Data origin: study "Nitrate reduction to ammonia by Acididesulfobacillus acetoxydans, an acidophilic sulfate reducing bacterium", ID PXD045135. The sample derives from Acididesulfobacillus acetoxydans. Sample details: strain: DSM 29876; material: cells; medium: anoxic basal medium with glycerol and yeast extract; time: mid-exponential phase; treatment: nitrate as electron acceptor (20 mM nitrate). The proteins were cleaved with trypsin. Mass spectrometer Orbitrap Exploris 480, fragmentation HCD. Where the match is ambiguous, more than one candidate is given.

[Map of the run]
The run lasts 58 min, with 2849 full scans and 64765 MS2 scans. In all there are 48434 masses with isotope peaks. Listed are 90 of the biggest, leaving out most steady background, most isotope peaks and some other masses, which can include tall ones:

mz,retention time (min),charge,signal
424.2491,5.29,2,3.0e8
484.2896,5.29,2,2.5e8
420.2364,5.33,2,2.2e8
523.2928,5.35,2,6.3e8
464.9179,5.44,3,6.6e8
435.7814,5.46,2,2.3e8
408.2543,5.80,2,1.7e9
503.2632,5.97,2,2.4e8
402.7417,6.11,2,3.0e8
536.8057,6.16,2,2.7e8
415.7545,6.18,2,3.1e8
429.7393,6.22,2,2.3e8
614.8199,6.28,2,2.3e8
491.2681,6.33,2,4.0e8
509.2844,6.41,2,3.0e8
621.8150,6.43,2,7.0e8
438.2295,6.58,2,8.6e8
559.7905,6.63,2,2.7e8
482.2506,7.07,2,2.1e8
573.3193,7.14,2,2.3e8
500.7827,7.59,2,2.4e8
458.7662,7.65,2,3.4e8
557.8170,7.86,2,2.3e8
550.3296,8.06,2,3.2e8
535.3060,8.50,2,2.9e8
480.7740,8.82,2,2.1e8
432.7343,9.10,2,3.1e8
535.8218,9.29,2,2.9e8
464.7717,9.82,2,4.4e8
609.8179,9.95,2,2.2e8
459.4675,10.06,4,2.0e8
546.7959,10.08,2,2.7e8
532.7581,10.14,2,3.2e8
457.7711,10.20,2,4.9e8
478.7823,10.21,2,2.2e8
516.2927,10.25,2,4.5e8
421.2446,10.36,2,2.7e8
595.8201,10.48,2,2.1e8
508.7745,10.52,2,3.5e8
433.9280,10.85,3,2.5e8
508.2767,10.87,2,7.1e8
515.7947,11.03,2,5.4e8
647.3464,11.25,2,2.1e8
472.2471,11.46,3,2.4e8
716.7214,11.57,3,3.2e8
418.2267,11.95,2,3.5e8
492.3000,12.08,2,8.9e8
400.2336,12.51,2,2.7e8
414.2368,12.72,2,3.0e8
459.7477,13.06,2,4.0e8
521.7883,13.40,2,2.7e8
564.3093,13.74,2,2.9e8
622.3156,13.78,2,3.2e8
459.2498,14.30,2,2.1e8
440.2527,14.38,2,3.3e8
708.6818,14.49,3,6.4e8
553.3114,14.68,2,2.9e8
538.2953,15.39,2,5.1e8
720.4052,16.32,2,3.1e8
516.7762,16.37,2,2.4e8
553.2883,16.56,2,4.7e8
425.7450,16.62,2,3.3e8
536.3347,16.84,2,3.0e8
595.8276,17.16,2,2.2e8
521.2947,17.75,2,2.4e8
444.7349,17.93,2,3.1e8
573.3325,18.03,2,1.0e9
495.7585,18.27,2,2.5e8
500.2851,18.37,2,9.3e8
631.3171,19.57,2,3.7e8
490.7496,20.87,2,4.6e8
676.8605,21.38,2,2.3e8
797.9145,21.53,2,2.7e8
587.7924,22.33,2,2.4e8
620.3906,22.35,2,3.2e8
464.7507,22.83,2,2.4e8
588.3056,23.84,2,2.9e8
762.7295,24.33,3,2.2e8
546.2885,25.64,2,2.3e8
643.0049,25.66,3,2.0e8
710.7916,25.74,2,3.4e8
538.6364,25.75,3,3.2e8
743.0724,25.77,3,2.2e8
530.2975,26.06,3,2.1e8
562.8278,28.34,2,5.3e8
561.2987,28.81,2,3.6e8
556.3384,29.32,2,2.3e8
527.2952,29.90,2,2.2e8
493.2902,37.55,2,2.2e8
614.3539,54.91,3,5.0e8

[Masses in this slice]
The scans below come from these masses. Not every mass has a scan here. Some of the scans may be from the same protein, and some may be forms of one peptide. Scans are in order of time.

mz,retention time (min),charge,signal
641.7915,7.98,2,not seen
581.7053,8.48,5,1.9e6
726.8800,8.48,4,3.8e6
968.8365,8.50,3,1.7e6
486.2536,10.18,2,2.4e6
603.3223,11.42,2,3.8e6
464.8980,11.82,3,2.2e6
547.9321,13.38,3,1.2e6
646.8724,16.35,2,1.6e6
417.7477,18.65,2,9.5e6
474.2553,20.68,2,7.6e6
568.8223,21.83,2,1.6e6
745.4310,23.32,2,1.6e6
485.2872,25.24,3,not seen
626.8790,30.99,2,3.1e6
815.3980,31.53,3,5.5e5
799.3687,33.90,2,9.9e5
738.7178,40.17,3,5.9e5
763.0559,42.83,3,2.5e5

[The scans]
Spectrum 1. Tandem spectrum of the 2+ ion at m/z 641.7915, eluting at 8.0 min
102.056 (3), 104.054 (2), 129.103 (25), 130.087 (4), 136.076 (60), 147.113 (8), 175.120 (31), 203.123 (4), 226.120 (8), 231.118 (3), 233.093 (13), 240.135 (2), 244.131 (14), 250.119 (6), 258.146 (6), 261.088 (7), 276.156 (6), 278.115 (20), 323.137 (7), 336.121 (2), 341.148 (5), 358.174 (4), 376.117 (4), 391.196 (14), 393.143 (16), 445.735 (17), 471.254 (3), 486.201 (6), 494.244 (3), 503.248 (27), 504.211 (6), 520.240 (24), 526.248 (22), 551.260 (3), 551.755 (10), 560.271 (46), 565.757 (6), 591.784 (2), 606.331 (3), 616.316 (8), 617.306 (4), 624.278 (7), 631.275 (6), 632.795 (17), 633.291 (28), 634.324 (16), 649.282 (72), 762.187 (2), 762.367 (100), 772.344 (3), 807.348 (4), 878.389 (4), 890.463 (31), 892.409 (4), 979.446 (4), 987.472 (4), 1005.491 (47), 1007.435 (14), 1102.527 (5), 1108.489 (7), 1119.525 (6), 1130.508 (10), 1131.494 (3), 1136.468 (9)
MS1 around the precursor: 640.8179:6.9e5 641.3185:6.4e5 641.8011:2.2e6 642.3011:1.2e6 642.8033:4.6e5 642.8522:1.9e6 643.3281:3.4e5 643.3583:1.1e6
Identified fragments: 102.056 -> Imm-E | 104.054 -> Imm-M | 129.103 -> y1-H2O | 130.087 -> y1-NH3 | 147.113 -> y1 | 258.146 -> y2-H2O | 276.156 -> y2 | 504.211 -> b8^2 | 632.795 -> p-H2O^2 | 807.348 -> b6 | 878.389 -> b7 | 1007.435 -> b8 | 1136.468 -> b9
Proposed sequence: MFNREEAEEK, probable
Protein: ABC transporter (DEACI_0876, A0A8S0WLX2)
Likely interfering peptide: YNDKLEETDR/2 at m/z 641.80, with 175.120 -> y1 | 278.115 -> b2 | 391.196 -> y3 | 393.143 -> b3 | 520.240 -> y4 | 634.324 -> b5 | 649.282 -> y5 | 762.367 -> y6 | 890.463 -> y7 | 892.409 -> b7 | 1005.491 -> y8 | 1108.489 -> b9 | 1119.525 -> y9

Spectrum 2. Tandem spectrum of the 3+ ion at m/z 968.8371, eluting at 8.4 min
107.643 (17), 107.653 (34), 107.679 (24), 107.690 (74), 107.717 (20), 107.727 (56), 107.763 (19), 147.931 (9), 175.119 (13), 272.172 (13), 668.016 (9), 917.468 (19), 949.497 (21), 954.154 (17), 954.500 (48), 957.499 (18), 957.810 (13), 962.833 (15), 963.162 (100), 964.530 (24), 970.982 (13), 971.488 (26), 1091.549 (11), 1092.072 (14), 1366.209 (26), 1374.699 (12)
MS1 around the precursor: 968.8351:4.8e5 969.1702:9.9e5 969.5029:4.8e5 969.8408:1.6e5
Identified fragments: 175.119 -> y1 | 962.833 -> p-H2O^3 | 963.162 -> p-NH3^3 | 964.530 -> y9 | 970.982 -> b20^2 | 971.488 -> b20^2 M+1 | 1091.549 -> y22^2 | 1374.699 -> y28^2
Proposed sequence: RAPTPAESQSAPAPAAAQHTPAPAARPER, possible
Protein: Flagellar biosynthesis protein FlhF (DEACI_0254, A0A8S0WHW0), if the peptide is right

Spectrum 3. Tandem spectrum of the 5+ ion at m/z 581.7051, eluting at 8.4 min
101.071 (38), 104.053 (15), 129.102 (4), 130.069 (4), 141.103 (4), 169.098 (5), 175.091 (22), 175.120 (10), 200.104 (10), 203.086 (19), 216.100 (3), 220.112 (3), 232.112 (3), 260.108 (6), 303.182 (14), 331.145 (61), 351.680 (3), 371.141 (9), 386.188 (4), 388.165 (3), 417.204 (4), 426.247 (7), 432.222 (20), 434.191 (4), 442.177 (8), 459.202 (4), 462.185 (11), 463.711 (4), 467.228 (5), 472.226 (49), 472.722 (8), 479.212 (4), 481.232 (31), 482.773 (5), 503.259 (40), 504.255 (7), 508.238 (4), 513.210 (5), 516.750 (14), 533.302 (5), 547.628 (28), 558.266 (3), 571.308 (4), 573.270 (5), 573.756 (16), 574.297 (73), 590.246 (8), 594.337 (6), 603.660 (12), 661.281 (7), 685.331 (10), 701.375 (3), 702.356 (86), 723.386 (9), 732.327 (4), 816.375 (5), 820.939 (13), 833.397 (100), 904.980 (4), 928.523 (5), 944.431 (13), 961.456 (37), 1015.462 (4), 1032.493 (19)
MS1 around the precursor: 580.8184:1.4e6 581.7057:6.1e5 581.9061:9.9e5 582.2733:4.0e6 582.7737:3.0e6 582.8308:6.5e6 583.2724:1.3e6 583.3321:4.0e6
Identified fragments: 101.071 -> Imm-Q | 175.120 -> y1 | 426.247 -> b4 | 482.773 -> y9^2 | 504.255 -> b10-H2O^2 | 533.302 -> y10^2 | 547.628 -> y16^3 | 571.308 -> y17^3 | 594.337 -> b6 | 603.660 -> y18^3 | 701.375 -> y13^2 | 723.386 -> b7 | 820.939 -> y16^2 | 904.980 -> y18^2
Proposed sequence: RAPTPAESQSAPAPAAAQHTPAPAARPER, probable
Protein: Flagellar biosynthesis protein FlhF (DEACI_0254, A0A8S0WHW0)
Likely interfering peptide: MAQMQAAEQR/2 at m/z 582.27, with 203.086 -> b2 | 303.182 -> y2 | 331.145 -> b3 | 432.222 -> y3 | 462.185 -> b4 | 503.259 -> y4 | 574.297 -> y5 | 590.246 -> b5 | 661.281 -> b6 | 702.356 -> y6 | 833.397 -> y7 | 961.456 -> y8 | 1032.493 -> y9

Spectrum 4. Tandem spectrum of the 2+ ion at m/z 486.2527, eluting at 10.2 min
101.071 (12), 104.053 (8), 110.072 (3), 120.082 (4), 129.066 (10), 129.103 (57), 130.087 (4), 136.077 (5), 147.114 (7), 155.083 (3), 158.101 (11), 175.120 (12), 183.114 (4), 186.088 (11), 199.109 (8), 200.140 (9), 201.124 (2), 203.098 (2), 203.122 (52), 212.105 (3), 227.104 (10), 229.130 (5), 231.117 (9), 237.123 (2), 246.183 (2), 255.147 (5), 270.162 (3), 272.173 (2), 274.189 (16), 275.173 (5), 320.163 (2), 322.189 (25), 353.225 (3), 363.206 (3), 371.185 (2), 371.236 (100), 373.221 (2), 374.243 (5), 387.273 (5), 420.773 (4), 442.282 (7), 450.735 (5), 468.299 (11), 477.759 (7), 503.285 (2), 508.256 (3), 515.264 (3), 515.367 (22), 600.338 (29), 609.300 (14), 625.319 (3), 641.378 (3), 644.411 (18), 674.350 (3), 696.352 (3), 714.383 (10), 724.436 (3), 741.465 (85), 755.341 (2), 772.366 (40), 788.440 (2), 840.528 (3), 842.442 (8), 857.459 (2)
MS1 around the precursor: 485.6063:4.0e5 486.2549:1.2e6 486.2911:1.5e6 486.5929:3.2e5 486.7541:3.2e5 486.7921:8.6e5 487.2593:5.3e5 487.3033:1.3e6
Identified fragments: 120.082 -> Imm-F | 136.077 -> Imm-Y | 175.120 -> y1 | 183.114 -> b2-NH3 | 200.140 -> b2 | 322.189 -> y2 | 363.206 -> b3 | 450.735 -> y7^2 | 508.256 -> y4 | 609.300 -> y5 | 755.341 -> y6-NH3 | 772.366 -> y6
Proposed sequence: AKYTADFR, confident
Protein: Aldehyde oxidase and xanthine dehydrogenase, a/b hammerhead domain protein (DEACI_0301, A0A8S0W9Z3)
Likely interfering peptide: MVPEKVLR/2 at m/z 486.29, with 231.117 -> b2 | 387.273 -> y3 | 515.367 -> y4 | 644.411 -> y5 | 741.465 -> y6

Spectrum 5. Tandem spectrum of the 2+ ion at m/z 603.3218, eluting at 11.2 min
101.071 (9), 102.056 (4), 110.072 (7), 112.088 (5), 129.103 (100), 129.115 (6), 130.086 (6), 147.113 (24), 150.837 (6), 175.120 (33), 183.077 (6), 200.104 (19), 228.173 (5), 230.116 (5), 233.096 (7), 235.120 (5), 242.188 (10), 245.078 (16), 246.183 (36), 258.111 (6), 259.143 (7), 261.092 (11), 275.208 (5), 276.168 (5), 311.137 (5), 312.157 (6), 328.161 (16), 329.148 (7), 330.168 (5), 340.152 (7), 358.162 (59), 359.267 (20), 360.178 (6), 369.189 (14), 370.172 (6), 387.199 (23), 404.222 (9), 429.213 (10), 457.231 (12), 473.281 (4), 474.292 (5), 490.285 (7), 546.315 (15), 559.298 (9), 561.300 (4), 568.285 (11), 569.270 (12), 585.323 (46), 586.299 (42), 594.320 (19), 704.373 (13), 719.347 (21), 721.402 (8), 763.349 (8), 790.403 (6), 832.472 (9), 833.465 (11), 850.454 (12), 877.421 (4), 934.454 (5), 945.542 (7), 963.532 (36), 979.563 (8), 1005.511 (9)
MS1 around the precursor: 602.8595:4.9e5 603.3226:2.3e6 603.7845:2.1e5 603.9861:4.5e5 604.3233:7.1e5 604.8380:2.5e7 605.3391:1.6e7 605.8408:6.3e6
Identified fragments: 101.071 -> Imm-Q | 102.056 -> a1 | 129.103 -> y1-H2O | 130.086 -> y1-NH3 | 147.113 -> y1 | 233.096 -> a2 | 261.092 -> b2 | 275.208 -> y2 | 473.281 -> y7^2 | 594.320 -> p-H2O^2 | 704.373 -> y5 | 832.472 -> y6 | 945.542 -> y7
Proposed sequence: EMIKWDQKK, probable
Protein: Aldehyde oxidase and xanthine dehydrogenase, a/b hammerhead domain protein (DEACI_0301, A0A8S0W9Z3)

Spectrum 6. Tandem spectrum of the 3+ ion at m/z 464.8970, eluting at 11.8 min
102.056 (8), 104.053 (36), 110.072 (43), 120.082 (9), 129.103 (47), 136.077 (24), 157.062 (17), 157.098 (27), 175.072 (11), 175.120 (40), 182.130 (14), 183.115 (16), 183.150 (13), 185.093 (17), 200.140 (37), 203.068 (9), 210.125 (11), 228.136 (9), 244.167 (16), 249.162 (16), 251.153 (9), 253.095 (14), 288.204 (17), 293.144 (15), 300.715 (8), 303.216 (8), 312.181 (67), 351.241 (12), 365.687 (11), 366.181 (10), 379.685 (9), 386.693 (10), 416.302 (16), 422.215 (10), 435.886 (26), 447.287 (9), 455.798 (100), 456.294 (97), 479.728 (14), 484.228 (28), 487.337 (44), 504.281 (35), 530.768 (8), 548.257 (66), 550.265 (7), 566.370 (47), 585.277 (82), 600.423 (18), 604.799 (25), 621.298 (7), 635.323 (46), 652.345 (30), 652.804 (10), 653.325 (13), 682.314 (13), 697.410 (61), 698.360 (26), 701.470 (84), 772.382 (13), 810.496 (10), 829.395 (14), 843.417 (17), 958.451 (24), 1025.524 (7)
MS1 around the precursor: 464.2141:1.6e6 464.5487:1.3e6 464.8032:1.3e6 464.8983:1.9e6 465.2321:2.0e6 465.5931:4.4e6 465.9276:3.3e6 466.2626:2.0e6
Identified fragments: 102.056 -> Imm-E | 104.053 -> Imm-M | 110.072 -> Imm-H | 157.098 -> a2 | 175.120 -> y1 | 185.093 -> b2 | 288.204 -> y2 | 366.181 -> internal-LHD | 379.685 -> b7^2 | 386.693 -> y6^2 | 422.215 -> y7^2 | 435.886 -> y11^3 | 479.728 -> y8^2 | 504.281 -> y4 | 548.257 -> y9^2 | 550.265 -> b5 | 604.799 -> y10^2 | 621.298 -> b6 | 635.323 -> y5 | 653.325 -> y11^2 | 772.382 -> y6 | 843.417 -> y7 | 958.451 -> y8
Proposed sequence: SPLHDAHMSELR, confident
Protein: Flagellar biosynthesis protein FlhF (DEACI_0254, A0A8S0WHW0)
Likely interfering peptide: AGIKPVMITGDHR/3 at m/z 465.59, with 312.181 -> y2 | 484.228 -> y4 | 566.370 -> b6 | 585.277 -> y5 | 697.410 -> b7 | 698.360 -> y6 | 810.496 -> b8 | 1025.524 -> y9

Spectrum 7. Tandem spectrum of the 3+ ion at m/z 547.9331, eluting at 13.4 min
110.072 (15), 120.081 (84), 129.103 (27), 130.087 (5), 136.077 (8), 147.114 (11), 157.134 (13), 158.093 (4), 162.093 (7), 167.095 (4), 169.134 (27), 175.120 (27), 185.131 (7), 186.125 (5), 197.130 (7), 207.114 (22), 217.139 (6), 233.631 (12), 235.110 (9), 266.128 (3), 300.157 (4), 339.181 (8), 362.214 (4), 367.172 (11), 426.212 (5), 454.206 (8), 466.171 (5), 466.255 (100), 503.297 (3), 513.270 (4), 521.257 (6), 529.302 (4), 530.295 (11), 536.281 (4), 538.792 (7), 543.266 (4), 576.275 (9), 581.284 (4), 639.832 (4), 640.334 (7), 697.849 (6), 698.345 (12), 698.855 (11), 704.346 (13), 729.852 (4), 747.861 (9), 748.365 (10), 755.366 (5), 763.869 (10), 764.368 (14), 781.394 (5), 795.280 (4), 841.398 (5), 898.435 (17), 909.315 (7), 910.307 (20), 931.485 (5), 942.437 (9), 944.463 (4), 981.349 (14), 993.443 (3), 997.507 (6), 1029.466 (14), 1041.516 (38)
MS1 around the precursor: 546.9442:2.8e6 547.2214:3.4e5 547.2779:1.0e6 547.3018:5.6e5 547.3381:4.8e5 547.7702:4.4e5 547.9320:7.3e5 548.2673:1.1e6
Identified fragments: 110.072 -> Imm-H | 120.081 -> Imm-F | 136.077 -> Imm-Y | 158.093 -> y1-NH3 | 175.120 -> y1 | 207.114 -> a2 | 233.631 -> y4^2 | 235.110 -> b2 | 266.128 -> internal-AGH | 367.172 -> internal-TAGH | 466.255 -> y4 | 521.257 -> y9^2 | 581.284 -> y5 | 704.346 -> y13^2 | 747.861 -> y14^2 | 748.365 -> y14^2 M+1 | 764.368 -> y7-NH3 | 781.394 -> y7 | 944.463 -> y8 | 1041.516 -> y9
Proposed sequence: FSTAGHPYSLDPGHR, confident
Protein: Aldehyde oxidase and xanthine dehydrogenase, a/b hammerhead domain protein (DEACI_0301, A0A8S0W9Z3)

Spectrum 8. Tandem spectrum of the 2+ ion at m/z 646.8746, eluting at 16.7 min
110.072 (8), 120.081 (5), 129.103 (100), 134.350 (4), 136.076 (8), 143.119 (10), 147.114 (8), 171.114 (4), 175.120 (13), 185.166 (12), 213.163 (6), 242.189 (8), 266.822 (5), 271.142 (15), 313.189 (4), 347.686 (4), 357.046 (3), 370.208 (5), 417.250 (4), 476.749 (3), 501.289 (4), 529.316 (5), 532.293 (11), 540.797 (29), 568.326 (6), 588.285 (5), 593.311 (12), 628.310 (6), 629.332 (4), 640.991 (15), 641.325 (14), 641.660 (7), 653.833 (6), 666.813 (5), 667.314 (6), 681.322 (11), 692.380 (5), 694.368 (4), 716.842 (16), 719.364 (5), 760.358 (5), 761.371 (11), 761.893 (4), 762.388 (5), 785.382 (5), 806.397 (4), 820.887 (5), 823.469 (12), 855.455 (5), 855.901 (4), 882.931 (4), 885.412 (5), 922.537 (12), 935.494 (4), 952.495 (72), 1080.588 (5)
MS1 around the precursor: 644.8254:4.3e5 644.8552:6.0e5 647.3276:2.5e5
Identified fragments: 120.081 -> Imm-F | 129.103 -> y1-H2O | 136.076 -> Imm-Y | 147.114 -> y1 | 185.166 -> a2 | 213.163 -> b2 | 271.142 -> internal-VGGG | 476.749 -> y10^2 | 501.289 -> b10-NH3^2 | 532.293 -> y11-NH3^2 | 540.797 -> y11^2 | 593.311 -> y7 | 692.380 -> y8 | 855.455 -> y9 | 952.495 -> y10 | 1080.588 -> y11
Proposed sequence: VIKPYVGGGFGAK, probable
Protein: a variant or close relative of Aldehyde oxidase and xanthine dehydrogenase, a/b hammerhead domain protein (DEACI_0301, A0A8S0W9Z3)

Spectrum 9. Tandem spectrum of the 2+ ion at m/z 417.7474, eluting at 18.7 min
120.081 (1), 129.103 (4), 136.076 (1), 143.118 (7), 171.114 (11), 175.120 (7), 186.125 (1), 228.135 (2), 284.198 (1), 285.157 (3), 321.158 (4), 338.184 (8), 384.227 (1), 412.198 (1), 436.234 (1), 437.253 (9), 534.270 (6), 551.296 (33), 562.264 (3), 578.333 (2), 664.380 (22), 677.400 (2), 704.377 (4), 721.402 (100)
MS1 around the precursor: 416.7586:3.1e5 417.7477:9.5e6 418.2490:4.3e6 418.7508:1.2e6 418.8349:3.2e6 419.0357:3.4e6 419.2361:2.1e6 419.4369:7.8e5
Identified fragments: 136.076 -> Imm-Y | 143.118 -> a2 | 171.114 -> b2 | 175.120 -> y1 | 228.135 -> internal-LN | 284.198 -> b3 | 285.157 -> internal-GLN | 321.158 -> y2-NH3 | 338.184 -> y2 | 384.227 -> internal-GLNV | 437.253 -> y3 | 534.270 -> y4-NH3 | 551.296 -> y4 | 664.380 -> y5 | 704.377 -> y6-NH3 | 721.402 -> y6
Proposed sequence: IGLNVYR, confident
Protein: Uncharacterized protein (DEACI_1526, A0A8S0VWH3)

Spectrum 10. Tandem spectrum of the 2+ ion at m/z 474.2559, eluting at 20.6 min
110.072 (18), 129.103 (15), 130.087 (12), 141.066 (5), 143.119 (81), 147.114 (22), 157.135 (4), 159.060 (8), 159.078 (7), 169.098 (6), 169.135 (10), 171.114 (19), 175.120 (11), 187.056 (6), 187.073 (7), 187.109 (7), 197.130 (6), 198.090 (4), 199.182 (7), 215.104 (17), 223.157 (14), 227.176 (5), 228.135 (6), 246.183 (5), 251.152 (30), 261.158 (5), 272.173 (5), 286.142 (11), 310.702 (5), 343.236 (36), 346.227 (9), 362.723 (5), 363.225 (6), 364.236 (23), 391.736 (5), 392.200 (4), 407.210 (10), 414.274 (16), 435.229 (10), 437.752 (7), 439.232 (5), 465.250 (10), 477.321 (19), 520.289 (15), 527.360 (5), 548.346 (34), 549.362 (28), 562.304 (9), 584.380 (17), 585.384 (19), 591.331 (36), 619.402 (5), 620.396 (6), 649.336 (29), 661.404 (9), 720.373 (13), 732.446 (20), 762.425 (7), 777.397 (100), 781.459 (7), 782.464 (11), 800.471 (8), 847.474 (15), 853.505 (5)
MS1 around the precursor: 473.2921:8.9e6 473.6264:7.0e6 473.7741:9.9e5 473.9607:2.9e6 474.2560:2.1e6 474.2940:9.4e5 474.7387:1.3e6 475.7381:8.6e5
Identified fragments: 143.119 -> a2 | 171.114 -> b2 | 175.120 -> y1 | 228.135 -> b3 | 407.210 -> y3 | 465.250 -> p-H2O^2 | 520.289 -> y4 | 591.331 -> y5 | 720.373 -> y6 | 777.397 -> y7
Proposed sequence: GIGEALTMR, confident
Protein: Flagellar biosynthesis protein FlhF (DEACI_0254, A0A8S0WHW0)
Likely interfering peptide: HLIIAAGGTGLAPVK/3 at m/z 473.29, with 147.114 -> y1 | 246.183 -> y2 | 251.152 -> b2 | 343.236 -> y3 | 364.236 -> b3 | 414.274 -> y4 | 477.321 -> b4 | 527.360 -> y5 | 584.380 -> y6

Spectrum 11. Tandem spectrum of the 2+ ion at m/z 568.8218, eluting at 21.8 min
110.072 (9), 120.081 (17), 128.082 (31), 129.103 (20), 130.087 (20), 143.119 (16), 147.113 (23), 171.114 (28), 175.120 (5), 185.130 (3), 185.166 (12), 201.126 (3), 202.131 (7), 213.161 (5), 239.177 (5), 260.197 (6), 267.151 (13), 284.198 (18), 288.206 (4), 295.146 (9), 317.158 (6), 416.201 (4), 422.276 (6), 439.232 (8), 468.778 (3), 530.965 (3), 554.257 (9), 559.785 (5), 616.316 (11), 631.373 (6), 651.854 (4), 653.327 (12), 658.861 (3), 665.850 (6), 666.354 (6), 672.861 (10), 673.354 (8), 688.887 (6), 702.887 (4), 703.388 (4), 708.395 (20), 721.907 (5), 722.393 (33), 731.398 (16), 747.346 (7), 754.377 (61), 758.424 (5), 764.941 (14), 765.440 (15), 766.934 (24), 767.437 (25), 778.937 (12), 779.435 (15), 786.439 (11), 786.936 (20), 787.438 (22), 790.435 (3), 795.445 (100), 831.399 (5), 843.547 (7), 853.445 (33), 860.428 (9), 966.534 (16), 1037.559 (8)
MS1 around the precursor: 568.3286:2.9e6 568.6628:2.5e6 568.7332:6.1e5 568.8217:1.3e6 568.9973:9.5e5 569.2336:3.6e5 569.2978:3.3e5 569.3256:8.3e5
Identified fragments: 143.119 -> a2 | 171.114 -> b2 | 175.120 -> y1 | 284.198 -> b3 | 439.232 -> y3 | 554.257 -> y4 | 653.327 -> y5 | 754.377 -> y6 | 853.445 -> y7 | 966.534 -> y8 | 1037.559 -> y9
Proposed sequence: VALVTVDTYR, confident
Protein: Flagellar biosynthesis protein FlhF (DEACI_0254, A0A8S0WHW0)

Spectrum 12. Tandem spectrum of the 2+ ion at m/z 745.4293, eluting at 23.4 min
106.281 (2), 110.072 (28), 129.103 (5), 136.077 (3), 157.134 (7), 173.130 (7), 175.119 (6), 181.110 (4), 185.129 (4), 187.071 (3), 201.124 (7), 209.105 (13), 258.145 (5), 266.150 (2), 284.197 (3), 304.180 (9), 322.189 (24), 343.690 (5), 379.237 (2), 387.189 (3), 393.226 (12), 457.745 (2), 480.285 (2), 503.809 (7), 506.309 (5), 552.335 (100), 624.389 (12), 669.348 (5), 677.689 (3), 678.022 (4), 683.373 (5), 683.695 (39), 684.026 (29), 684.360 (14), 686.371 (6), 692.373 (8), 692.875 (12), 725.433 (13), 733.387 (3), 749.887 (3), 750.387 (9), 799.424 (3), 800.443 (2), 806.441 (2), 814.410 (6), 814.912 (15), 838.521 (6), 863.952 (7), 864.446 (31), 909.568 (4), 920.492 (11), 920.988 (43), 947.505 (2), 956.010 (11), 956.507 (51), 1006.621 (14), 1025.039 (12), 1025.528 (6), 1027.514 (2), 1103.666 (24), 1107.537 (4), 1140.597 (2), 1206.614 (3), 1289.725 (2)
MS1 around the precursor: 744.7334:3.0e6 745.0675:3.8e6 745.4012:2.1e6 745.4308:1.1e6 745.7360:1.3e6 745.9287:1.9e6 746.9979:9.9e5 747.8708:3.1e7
Identified fragments: 173.130 -> a2 | 175.119 -> y1 | 201.124 -> b2 | 258.145 -> b3 | 266.150 -> internal-PPA | 379.237 -> internal-PPAI | 387.189 -> b4 | 480.285 -> internal-PPAIT | 503.809 -> y10^2 | 552.335 -> y11^2 | 624.389 -> y6 | 725.433 -> y7 | 838.521 -> y8 | 909.568 -> y9 | 1006.621 -> y10 | 1103.666 -> y11 | 1289.725 -> y13
Proposed sequence: SLGEPPAITPAPAIR, confident
Protein: Aldehyde oxidase and xanthine dehydrogenase, a/b hammerhead domain protein (DEACI_0301, A0A8S0W9Z3)
Likely interfering peptide: AIHALVEDQVLEVEPGRNSR/3 at m/z 744.73, with 185.129 -> b2 | 322.189 -> b3 | 393.226 -> b4 | 506.309 -> b5 | 686.371 -> y6

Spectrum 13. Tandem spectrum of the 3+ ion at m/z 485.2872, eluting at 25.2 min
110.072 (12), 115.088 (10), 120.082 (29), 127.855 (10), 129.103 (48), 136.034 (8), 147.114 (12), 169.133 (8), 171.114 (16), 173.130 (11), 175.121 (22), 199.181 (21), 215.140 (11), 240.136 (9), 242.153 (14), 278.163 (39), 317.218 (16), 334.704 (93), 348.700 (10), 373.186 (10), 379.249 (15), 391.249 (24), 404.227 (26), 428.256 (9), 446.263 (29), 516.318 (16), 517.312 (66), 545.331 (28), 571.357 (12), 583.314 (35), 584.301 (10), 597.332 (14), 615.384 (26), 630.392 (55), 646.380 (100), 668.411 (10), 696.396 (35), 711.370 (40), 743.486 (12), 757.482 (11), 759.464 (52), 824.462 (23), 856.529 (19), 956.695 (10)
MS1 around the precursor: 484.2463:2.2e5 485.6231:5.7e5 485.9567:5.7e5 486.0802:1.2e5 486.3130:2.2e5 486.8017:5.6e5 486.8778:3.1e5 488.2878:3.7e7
Identified fragments: 175.121 -> y1 | 404.227 -> y3 | 517.312 -> y4 | 630.392 -> y5 | 711.370 -> b7 | 743.486 -> y6 | 824.462 -> b8
Proposed sequence: KDLGPEAIILQTR, probable
Protein: Flagellar biosynthesis protein FlhF (DEACI_0254, A0A8S0WHW0)
Likely interfering peptide: PEKEVILTVEGLK/3 at m/z 485.62, with 147.114 -> y1 | 317.218 -> y3 | 446.263 -> y4 | 545.331 -> y5 | 583.314 -> b5 | 646.380 -> y6 | 696.396 -> b6 | 759.464 -> y7

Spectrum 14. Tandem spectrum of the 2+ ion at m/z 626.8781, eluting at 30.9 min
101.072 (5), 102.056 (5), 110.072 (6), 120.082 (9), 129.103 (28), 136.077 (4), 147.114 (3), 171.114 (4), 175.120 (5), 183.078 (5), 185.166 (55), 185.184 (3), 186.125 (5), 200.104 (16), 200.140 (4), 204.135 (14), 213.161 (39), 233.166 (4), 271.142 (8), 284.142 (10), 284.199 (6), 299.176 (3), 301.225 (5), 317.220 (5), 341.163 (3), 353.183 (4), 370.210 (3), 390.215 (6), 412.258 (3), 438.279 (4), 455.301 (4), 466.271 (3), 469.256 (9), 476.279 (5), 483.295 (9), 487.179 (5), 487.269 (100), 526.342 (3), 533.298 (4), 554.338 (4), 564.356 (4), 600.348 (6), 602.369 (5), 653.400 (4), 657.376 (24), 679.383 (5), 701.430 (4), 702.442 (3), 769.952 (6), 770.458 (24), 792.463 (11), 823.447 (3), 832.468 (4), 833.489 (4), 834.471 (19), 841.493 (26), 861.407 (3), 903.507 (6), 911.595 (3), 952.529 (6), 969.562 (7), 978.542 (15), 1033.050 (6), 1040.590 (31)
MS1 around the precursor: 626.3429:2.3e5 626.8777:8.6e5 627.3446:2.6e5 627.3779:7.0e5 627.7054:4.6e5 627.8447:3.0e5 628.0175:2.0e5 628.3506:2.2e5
Identified fragments: 101.072 -> Imm-Q | 129.103 -> y1-H2O | 147.114 -> y1 | 171.114 -> internal-VA | 185.166 -> a2 | 186.125 -> y2-H2O | 200.104 -> internal-AQ | 204.135 -> y2 | 213.161 -> b2 | 271.142 -> internal-AQA | 284.142 -> internal-PW | 284.199 -> b3 | 341.163 -> internal-PWG | 370.210 -> internal-VAQA | 390.215 -> y3 | 412.258 -> b4 | 455.301 -> a5 | 466.271 -> b5-NH3 | 469.256 -> y4-H2O | 483.295 -> b5 | 487.269 -> y4 | 600.348 -> y5 | 653.400 -> b7 | 657.376 -> y6 | 770.458 -> y7 | 841.493 -> y8 | 952.529 -> y9-NH3 | 969.562 -> y9 | 1040.590 -> y10
Proposed sequence: IVAQALGIPWGK, confident
Protein: Aldehyde oxidase and xanthine dehydrogenase, a/b hammerhead domain protein (DEACI_0301, A0A8S0W9Z3)

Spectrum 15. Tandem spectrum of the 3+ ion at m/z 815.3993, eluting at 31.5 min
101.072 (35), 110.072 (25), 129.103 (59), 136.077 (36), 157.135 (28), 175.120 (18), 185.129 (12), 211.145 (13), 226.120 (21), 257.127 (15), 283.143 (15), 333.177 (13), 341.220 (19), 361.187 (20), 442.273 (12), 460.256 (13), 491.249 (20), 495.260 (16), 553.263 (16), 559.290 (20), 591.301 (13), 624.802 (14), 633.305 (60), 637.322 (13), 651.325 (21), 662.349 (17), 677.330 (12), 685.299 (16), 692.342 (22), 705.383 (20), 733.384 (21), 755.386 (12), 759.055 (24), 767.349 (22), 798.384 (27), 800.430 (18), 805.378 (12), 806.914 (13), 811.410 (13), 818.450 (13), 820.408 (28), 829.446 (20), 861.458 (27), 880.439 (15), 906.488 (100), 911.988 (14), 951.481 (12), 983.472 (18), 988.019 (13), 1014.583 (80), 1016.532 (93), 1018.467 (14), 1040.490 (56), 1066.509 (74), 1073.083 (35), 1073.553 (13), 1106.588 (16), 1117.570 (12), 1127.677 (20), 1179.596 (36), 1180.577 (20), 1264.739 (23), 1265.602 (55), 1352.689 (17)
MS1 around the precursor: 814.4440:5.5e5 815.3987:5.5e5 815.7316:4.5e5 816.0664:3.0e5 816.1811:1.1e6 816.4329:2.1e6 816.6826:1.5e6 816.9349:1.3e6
Identified fragments: 101.072 -> Imm-Q | 110.072 -> Imm-H | 136.077 -> Imm-Y | 175.120 -> y1 | 283.143 -> internal-PQG | 361.187 -> y3 | 460.256 -> y4 | 591.301 -> y5 | 624.802 -> y11-NH3^2 | 633.305 -> y11^2 | 692.342 -> y6 | 767.349 -> b7 | 820.408 -> y7 | 880.439 -> b8 | 951.481 -> b9 | 983.472 -> y8 | 1040.490 -> y9 | 1066.509 -> b10 | 1179.596 -> b11 | 1265.602 -> y11
Proposed sequence: AAQIHDMIADLPQGYQTMVGER, confident
Protein: ABC transporter (DEACI_0876, A0A8S0WLX2)
Likely interfering peptide: AIKEYGAQQQIGYPDTAYHLPVITALSGEK/4 at m/z 816.18, with 185.129 -> b2 | 333.177 -> y3 | 442.273 -> b4 | 705.383 -> y7 | 861.458 -> b8 | 1117.570 -> b10 | 1127.677 -> y11 | 1264.739 -> y12

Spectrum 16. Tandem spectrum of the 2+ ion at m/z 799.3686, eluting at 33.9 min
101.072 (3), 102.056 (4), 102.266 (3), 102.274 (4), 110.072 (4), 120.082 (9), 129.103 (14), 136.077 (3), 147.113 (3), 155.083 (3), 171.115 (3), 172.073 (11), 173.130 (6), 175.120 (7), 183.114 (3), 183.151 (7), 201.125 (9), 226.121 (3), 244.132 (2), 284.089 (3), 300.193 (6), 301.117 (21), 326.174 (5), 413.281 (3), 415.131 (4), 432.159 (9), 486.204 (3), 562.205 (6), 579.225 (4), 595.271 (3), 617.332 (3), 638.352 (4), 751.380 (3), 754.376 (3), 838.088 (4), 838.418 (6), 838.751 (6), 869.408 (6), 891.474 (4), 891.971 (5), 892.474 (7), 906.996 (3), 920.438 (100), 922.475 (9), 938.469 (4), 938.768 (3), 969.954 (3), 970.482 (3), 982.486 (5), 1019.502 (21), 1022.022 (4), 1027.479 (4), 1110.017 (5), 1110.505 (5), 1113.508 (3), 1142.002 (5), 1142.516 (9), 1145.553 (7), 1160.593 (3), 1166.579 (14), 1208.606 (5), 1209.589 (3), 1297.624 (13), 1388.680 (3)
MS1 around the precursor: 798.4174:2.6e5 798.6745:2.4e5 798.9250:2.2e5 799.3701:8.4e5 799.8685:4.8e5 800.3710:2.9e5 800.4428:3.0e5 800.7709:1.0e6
Identified fragments: 102.056 -> Imm-E | 120.082 -> Imm-F | 172.073 -> b2 | 175.120 -> y1 | 284.089 -> b3-NH3 | 301.117 -> b3 | 326.174 -> internal-VPE | 415.131 -> b4-NH3 | 432.159 -> b4 | 562.205 -> b5-NH3 | 579.225 -> b5 | 595.271 -> y5 | 920.438 -> y8 | 1019.502 -> y9 | 1166.579 -> y10 | 1297.624 -> y11
Proposed sequence: NGEMFVPEVMMSAR, confident
Protein: Cobalamin (Vitamin B12)-binding domain protein (DEACI_1616, A0A8S0Y0S6)

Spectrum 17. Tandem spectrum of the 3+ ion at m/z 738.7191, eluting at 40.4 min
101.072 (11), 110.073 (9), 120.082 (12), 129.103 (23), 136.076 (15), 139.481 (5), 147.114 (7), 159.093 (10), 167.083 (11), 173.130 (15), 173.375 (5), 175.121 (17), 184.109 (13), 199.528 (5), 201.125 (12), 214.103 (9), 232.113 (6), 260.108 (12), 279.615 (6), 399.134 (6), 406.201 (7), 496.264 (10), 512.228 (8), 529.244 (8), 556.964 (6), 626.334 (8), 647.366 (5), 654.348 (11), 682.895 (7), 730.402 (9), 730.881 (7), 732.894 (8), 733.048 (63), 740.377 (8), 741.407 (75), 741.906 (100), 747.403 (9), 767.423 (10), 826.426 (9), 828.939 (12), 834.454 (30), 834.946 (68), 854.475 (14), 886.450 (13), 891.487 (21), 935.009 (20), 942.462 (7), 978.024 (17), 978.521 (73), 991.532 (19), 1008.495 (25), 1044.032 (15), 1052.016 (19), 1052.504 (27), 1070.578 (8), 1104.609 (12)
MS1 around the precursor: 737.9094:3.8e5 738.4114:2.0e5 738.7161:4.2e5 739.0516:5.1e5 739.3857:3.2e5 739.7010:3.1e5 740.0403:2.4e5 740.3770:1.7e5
Identified fragments: 101.072 -> a1 | 159.093 -> Imm-W | 175.121 -> y1 | 232.113 -> a2 | 260.108 -> b2 | 529.244 -> b5-H2O | 732.894 -> y13-NH3^2 | 733.048 -> p-NH3^3 | 741.407 -> y13^2 | 741.906 -> y13^2 M+1 | 834.454 -> y14^2 | 978.024 -> y17^2
Proposed sequence: QMSSIWPQALQGWAEGLRR, possible
Protein: Flagellar biosynthesis protein FlhF (DEACI_0254, A0A8S0WHW0), if the peptide is right
Likely interfering peptide: LSDEDYELFLHSLWHGVR/3 at m/z 739.37, with 201.125 -> b2 | 654.348 -> y5 | 854.475 -> y7 | 991.532 -> y8 | 1104.609 -> y9

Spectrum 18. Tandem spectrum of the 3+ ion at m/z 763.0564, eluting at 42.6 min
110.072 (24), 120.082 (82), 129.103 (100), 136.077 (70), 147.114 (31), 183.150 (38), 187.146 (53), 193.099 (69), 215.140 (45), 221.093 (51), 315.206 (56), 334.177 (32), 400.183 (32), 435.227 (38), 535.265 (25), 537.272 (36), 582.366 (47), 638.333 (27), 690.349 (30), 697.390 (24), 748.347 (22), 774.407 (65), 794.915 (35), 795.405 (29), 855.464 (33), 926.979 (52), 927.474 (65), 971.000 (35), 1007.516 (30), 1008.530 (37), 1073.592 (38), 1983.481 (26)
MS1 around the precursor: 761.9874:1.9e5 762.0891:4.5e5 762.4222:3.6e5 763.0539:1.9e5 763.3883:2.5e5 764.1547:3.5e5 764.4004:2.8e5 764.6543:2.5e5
Identified fragments: 120.082 -> Imm-F | 129.103 -> y1-H2O | 136.077 -> Imm-Y | 147.114 -> y1 | 193.099 -> a2 | 221.093 -> b2 | 334.177 -> b3 | 435.227 -> b4 | 537.272 -> y5 | 926.979 -> y17^2 | 927.474 -> y17^2 M+1 | 1007.516 -> y10
Proposed sequence: GYLTPIMEDFIVGEGKDFAGK, probable
Protein: Fructose-bisphosphate aldolase class-II (DEACI_3889, A0A8S0XD28)
Likely interfering peptide: AAQEVGVQGLDPFLEGPTAVAFSADPVAPAK/4 at m/z 763.90, with 315.206 -> y3 | 400.183 -> b4 | 582.366 -> y6 | 697.390 -> y7 | 855.464 -> y9

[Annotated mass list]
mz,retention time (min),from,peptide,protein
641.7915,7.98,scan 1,MFNREEAEEK,ABC transporter (A0A8S0WLX2)
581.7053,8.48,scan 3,RAPTPAESQSAPAPAAAQHTPAPAARPER,Flagellar biosynthesis protein FlhF (A0A8S0WHW0)
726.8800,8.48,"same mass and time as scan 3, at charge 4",RAPTPAESQSAPAPAAAQHTPAPAARPER,Flagellar biosynthesis protein FlhF (A0A8S0WHW0)
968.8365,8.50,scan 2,RAPTPAESQSAPAPAAAQHTPAPAARPER (uncertain),"Flagellar biosynthesis protein FlhF (A0A8S0WHW0), if the peptide is right"
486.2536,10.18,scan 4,AKYTADFR,"Aldehyde oxidase and xanthine dehydrogenase, a/b hammerhead domain protein (A0A8S0W9Z3)"
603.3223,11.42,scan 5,EMIKWDQKK,"Aldehyde oxidase and xanthine dehydrogenase, a/b hammerhead domain protein (A0A8S0W9Z3)"
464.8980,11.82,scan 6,SPLHDAHMSELR,Flagellar biosynthesis protein FlhF (A0A8S0WHW0)
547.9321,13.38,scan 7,FSTAGHPYSLDPGHR,"Aldehyde oxidase and xanthine dehydrogenase, a/b hammerhead domain protein (A0A8S0W9Z3)"
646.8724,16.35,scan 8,VIKPYVGGGFGAK,"a variant or close relative of Aldehyde oxidase and xanthine dehydrogenase, a/b hammerhead domain protein (A0A8S0W9Z3)"
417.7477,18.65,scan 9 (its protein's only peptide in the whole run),IGLNVYR,Uncharacterized protein (A0A8S0VWH3) (rests on one peptide)
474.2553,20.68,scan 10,GIGEALTMR,Flagellar biosynthesis protein FlhF (A0A8S0WHW0)
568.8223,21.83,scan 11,VALVTVDTYR,Flagellar biosynthesis protein FlhF (A0A8S0WHW0)
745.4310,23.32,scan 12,SLGEPPAITPAPAIR,"Aldehyde oxidase and xanthine dehydrogenase, a/b hammerhead domain protein (A0A8S0W9Z3)"
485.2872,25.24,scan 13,KDLGPEAIILQTR,Flagellar biosynthesis protein FlhF (A0A8S0WHW0)
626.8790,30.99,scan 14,IVAQALGIPWGK,"Aldehyde oxidase and xanthine dehydrogenase, a/b hammerhead domain protein (A0A8S0W9Z3)"
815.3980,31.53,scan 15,AAQIHDMIADLPQGYQTMVGER,ABC transporter (A0A8S0WLX2)
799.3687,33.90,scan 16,NGEMFVPEVMMSAR,Cobalamin (Vitamin B12)-binding domain protein (A0A8S0Y0S6)
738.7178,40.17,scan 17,QMSSIWPQALQGWAEGLRR (uncertain),"Flagellar biosynthesis protein FlhF (A0A8S0WHW0), if the peptide is right"
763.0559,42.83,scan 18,GYLTPIMEDFIVGEGKDFAGK,Fructose-bisphosphate aldolase class-II (A0A8S0XD28)

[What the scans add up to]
- Scans 1 and 15: 2 peptides of ABC transporter (DEACI_0876, A0A8S0WLX2). These scans cover residues 249-258 and 492-513 of its 639 residues.
- Scans 3, 6, 10, 11 and 13: 5 peptides of Flagellar biosynthesis protein FlhF (DEACI_0254, A0A8S0WHW0). These scans cover residues 20-32, 93-121, 181-189, 266-275 and 323-334 of its 430 residues. Scans 2 and 17 may belong here too.
- Scans 4, 5, 7, 8, 12 and 14: 6 peptides of Aldehyde oxidase and xanthine dehydrogenase, a/b hammerhead domain protein (DEACI_0301, A0A8S0W9Z3) or of its close relatives.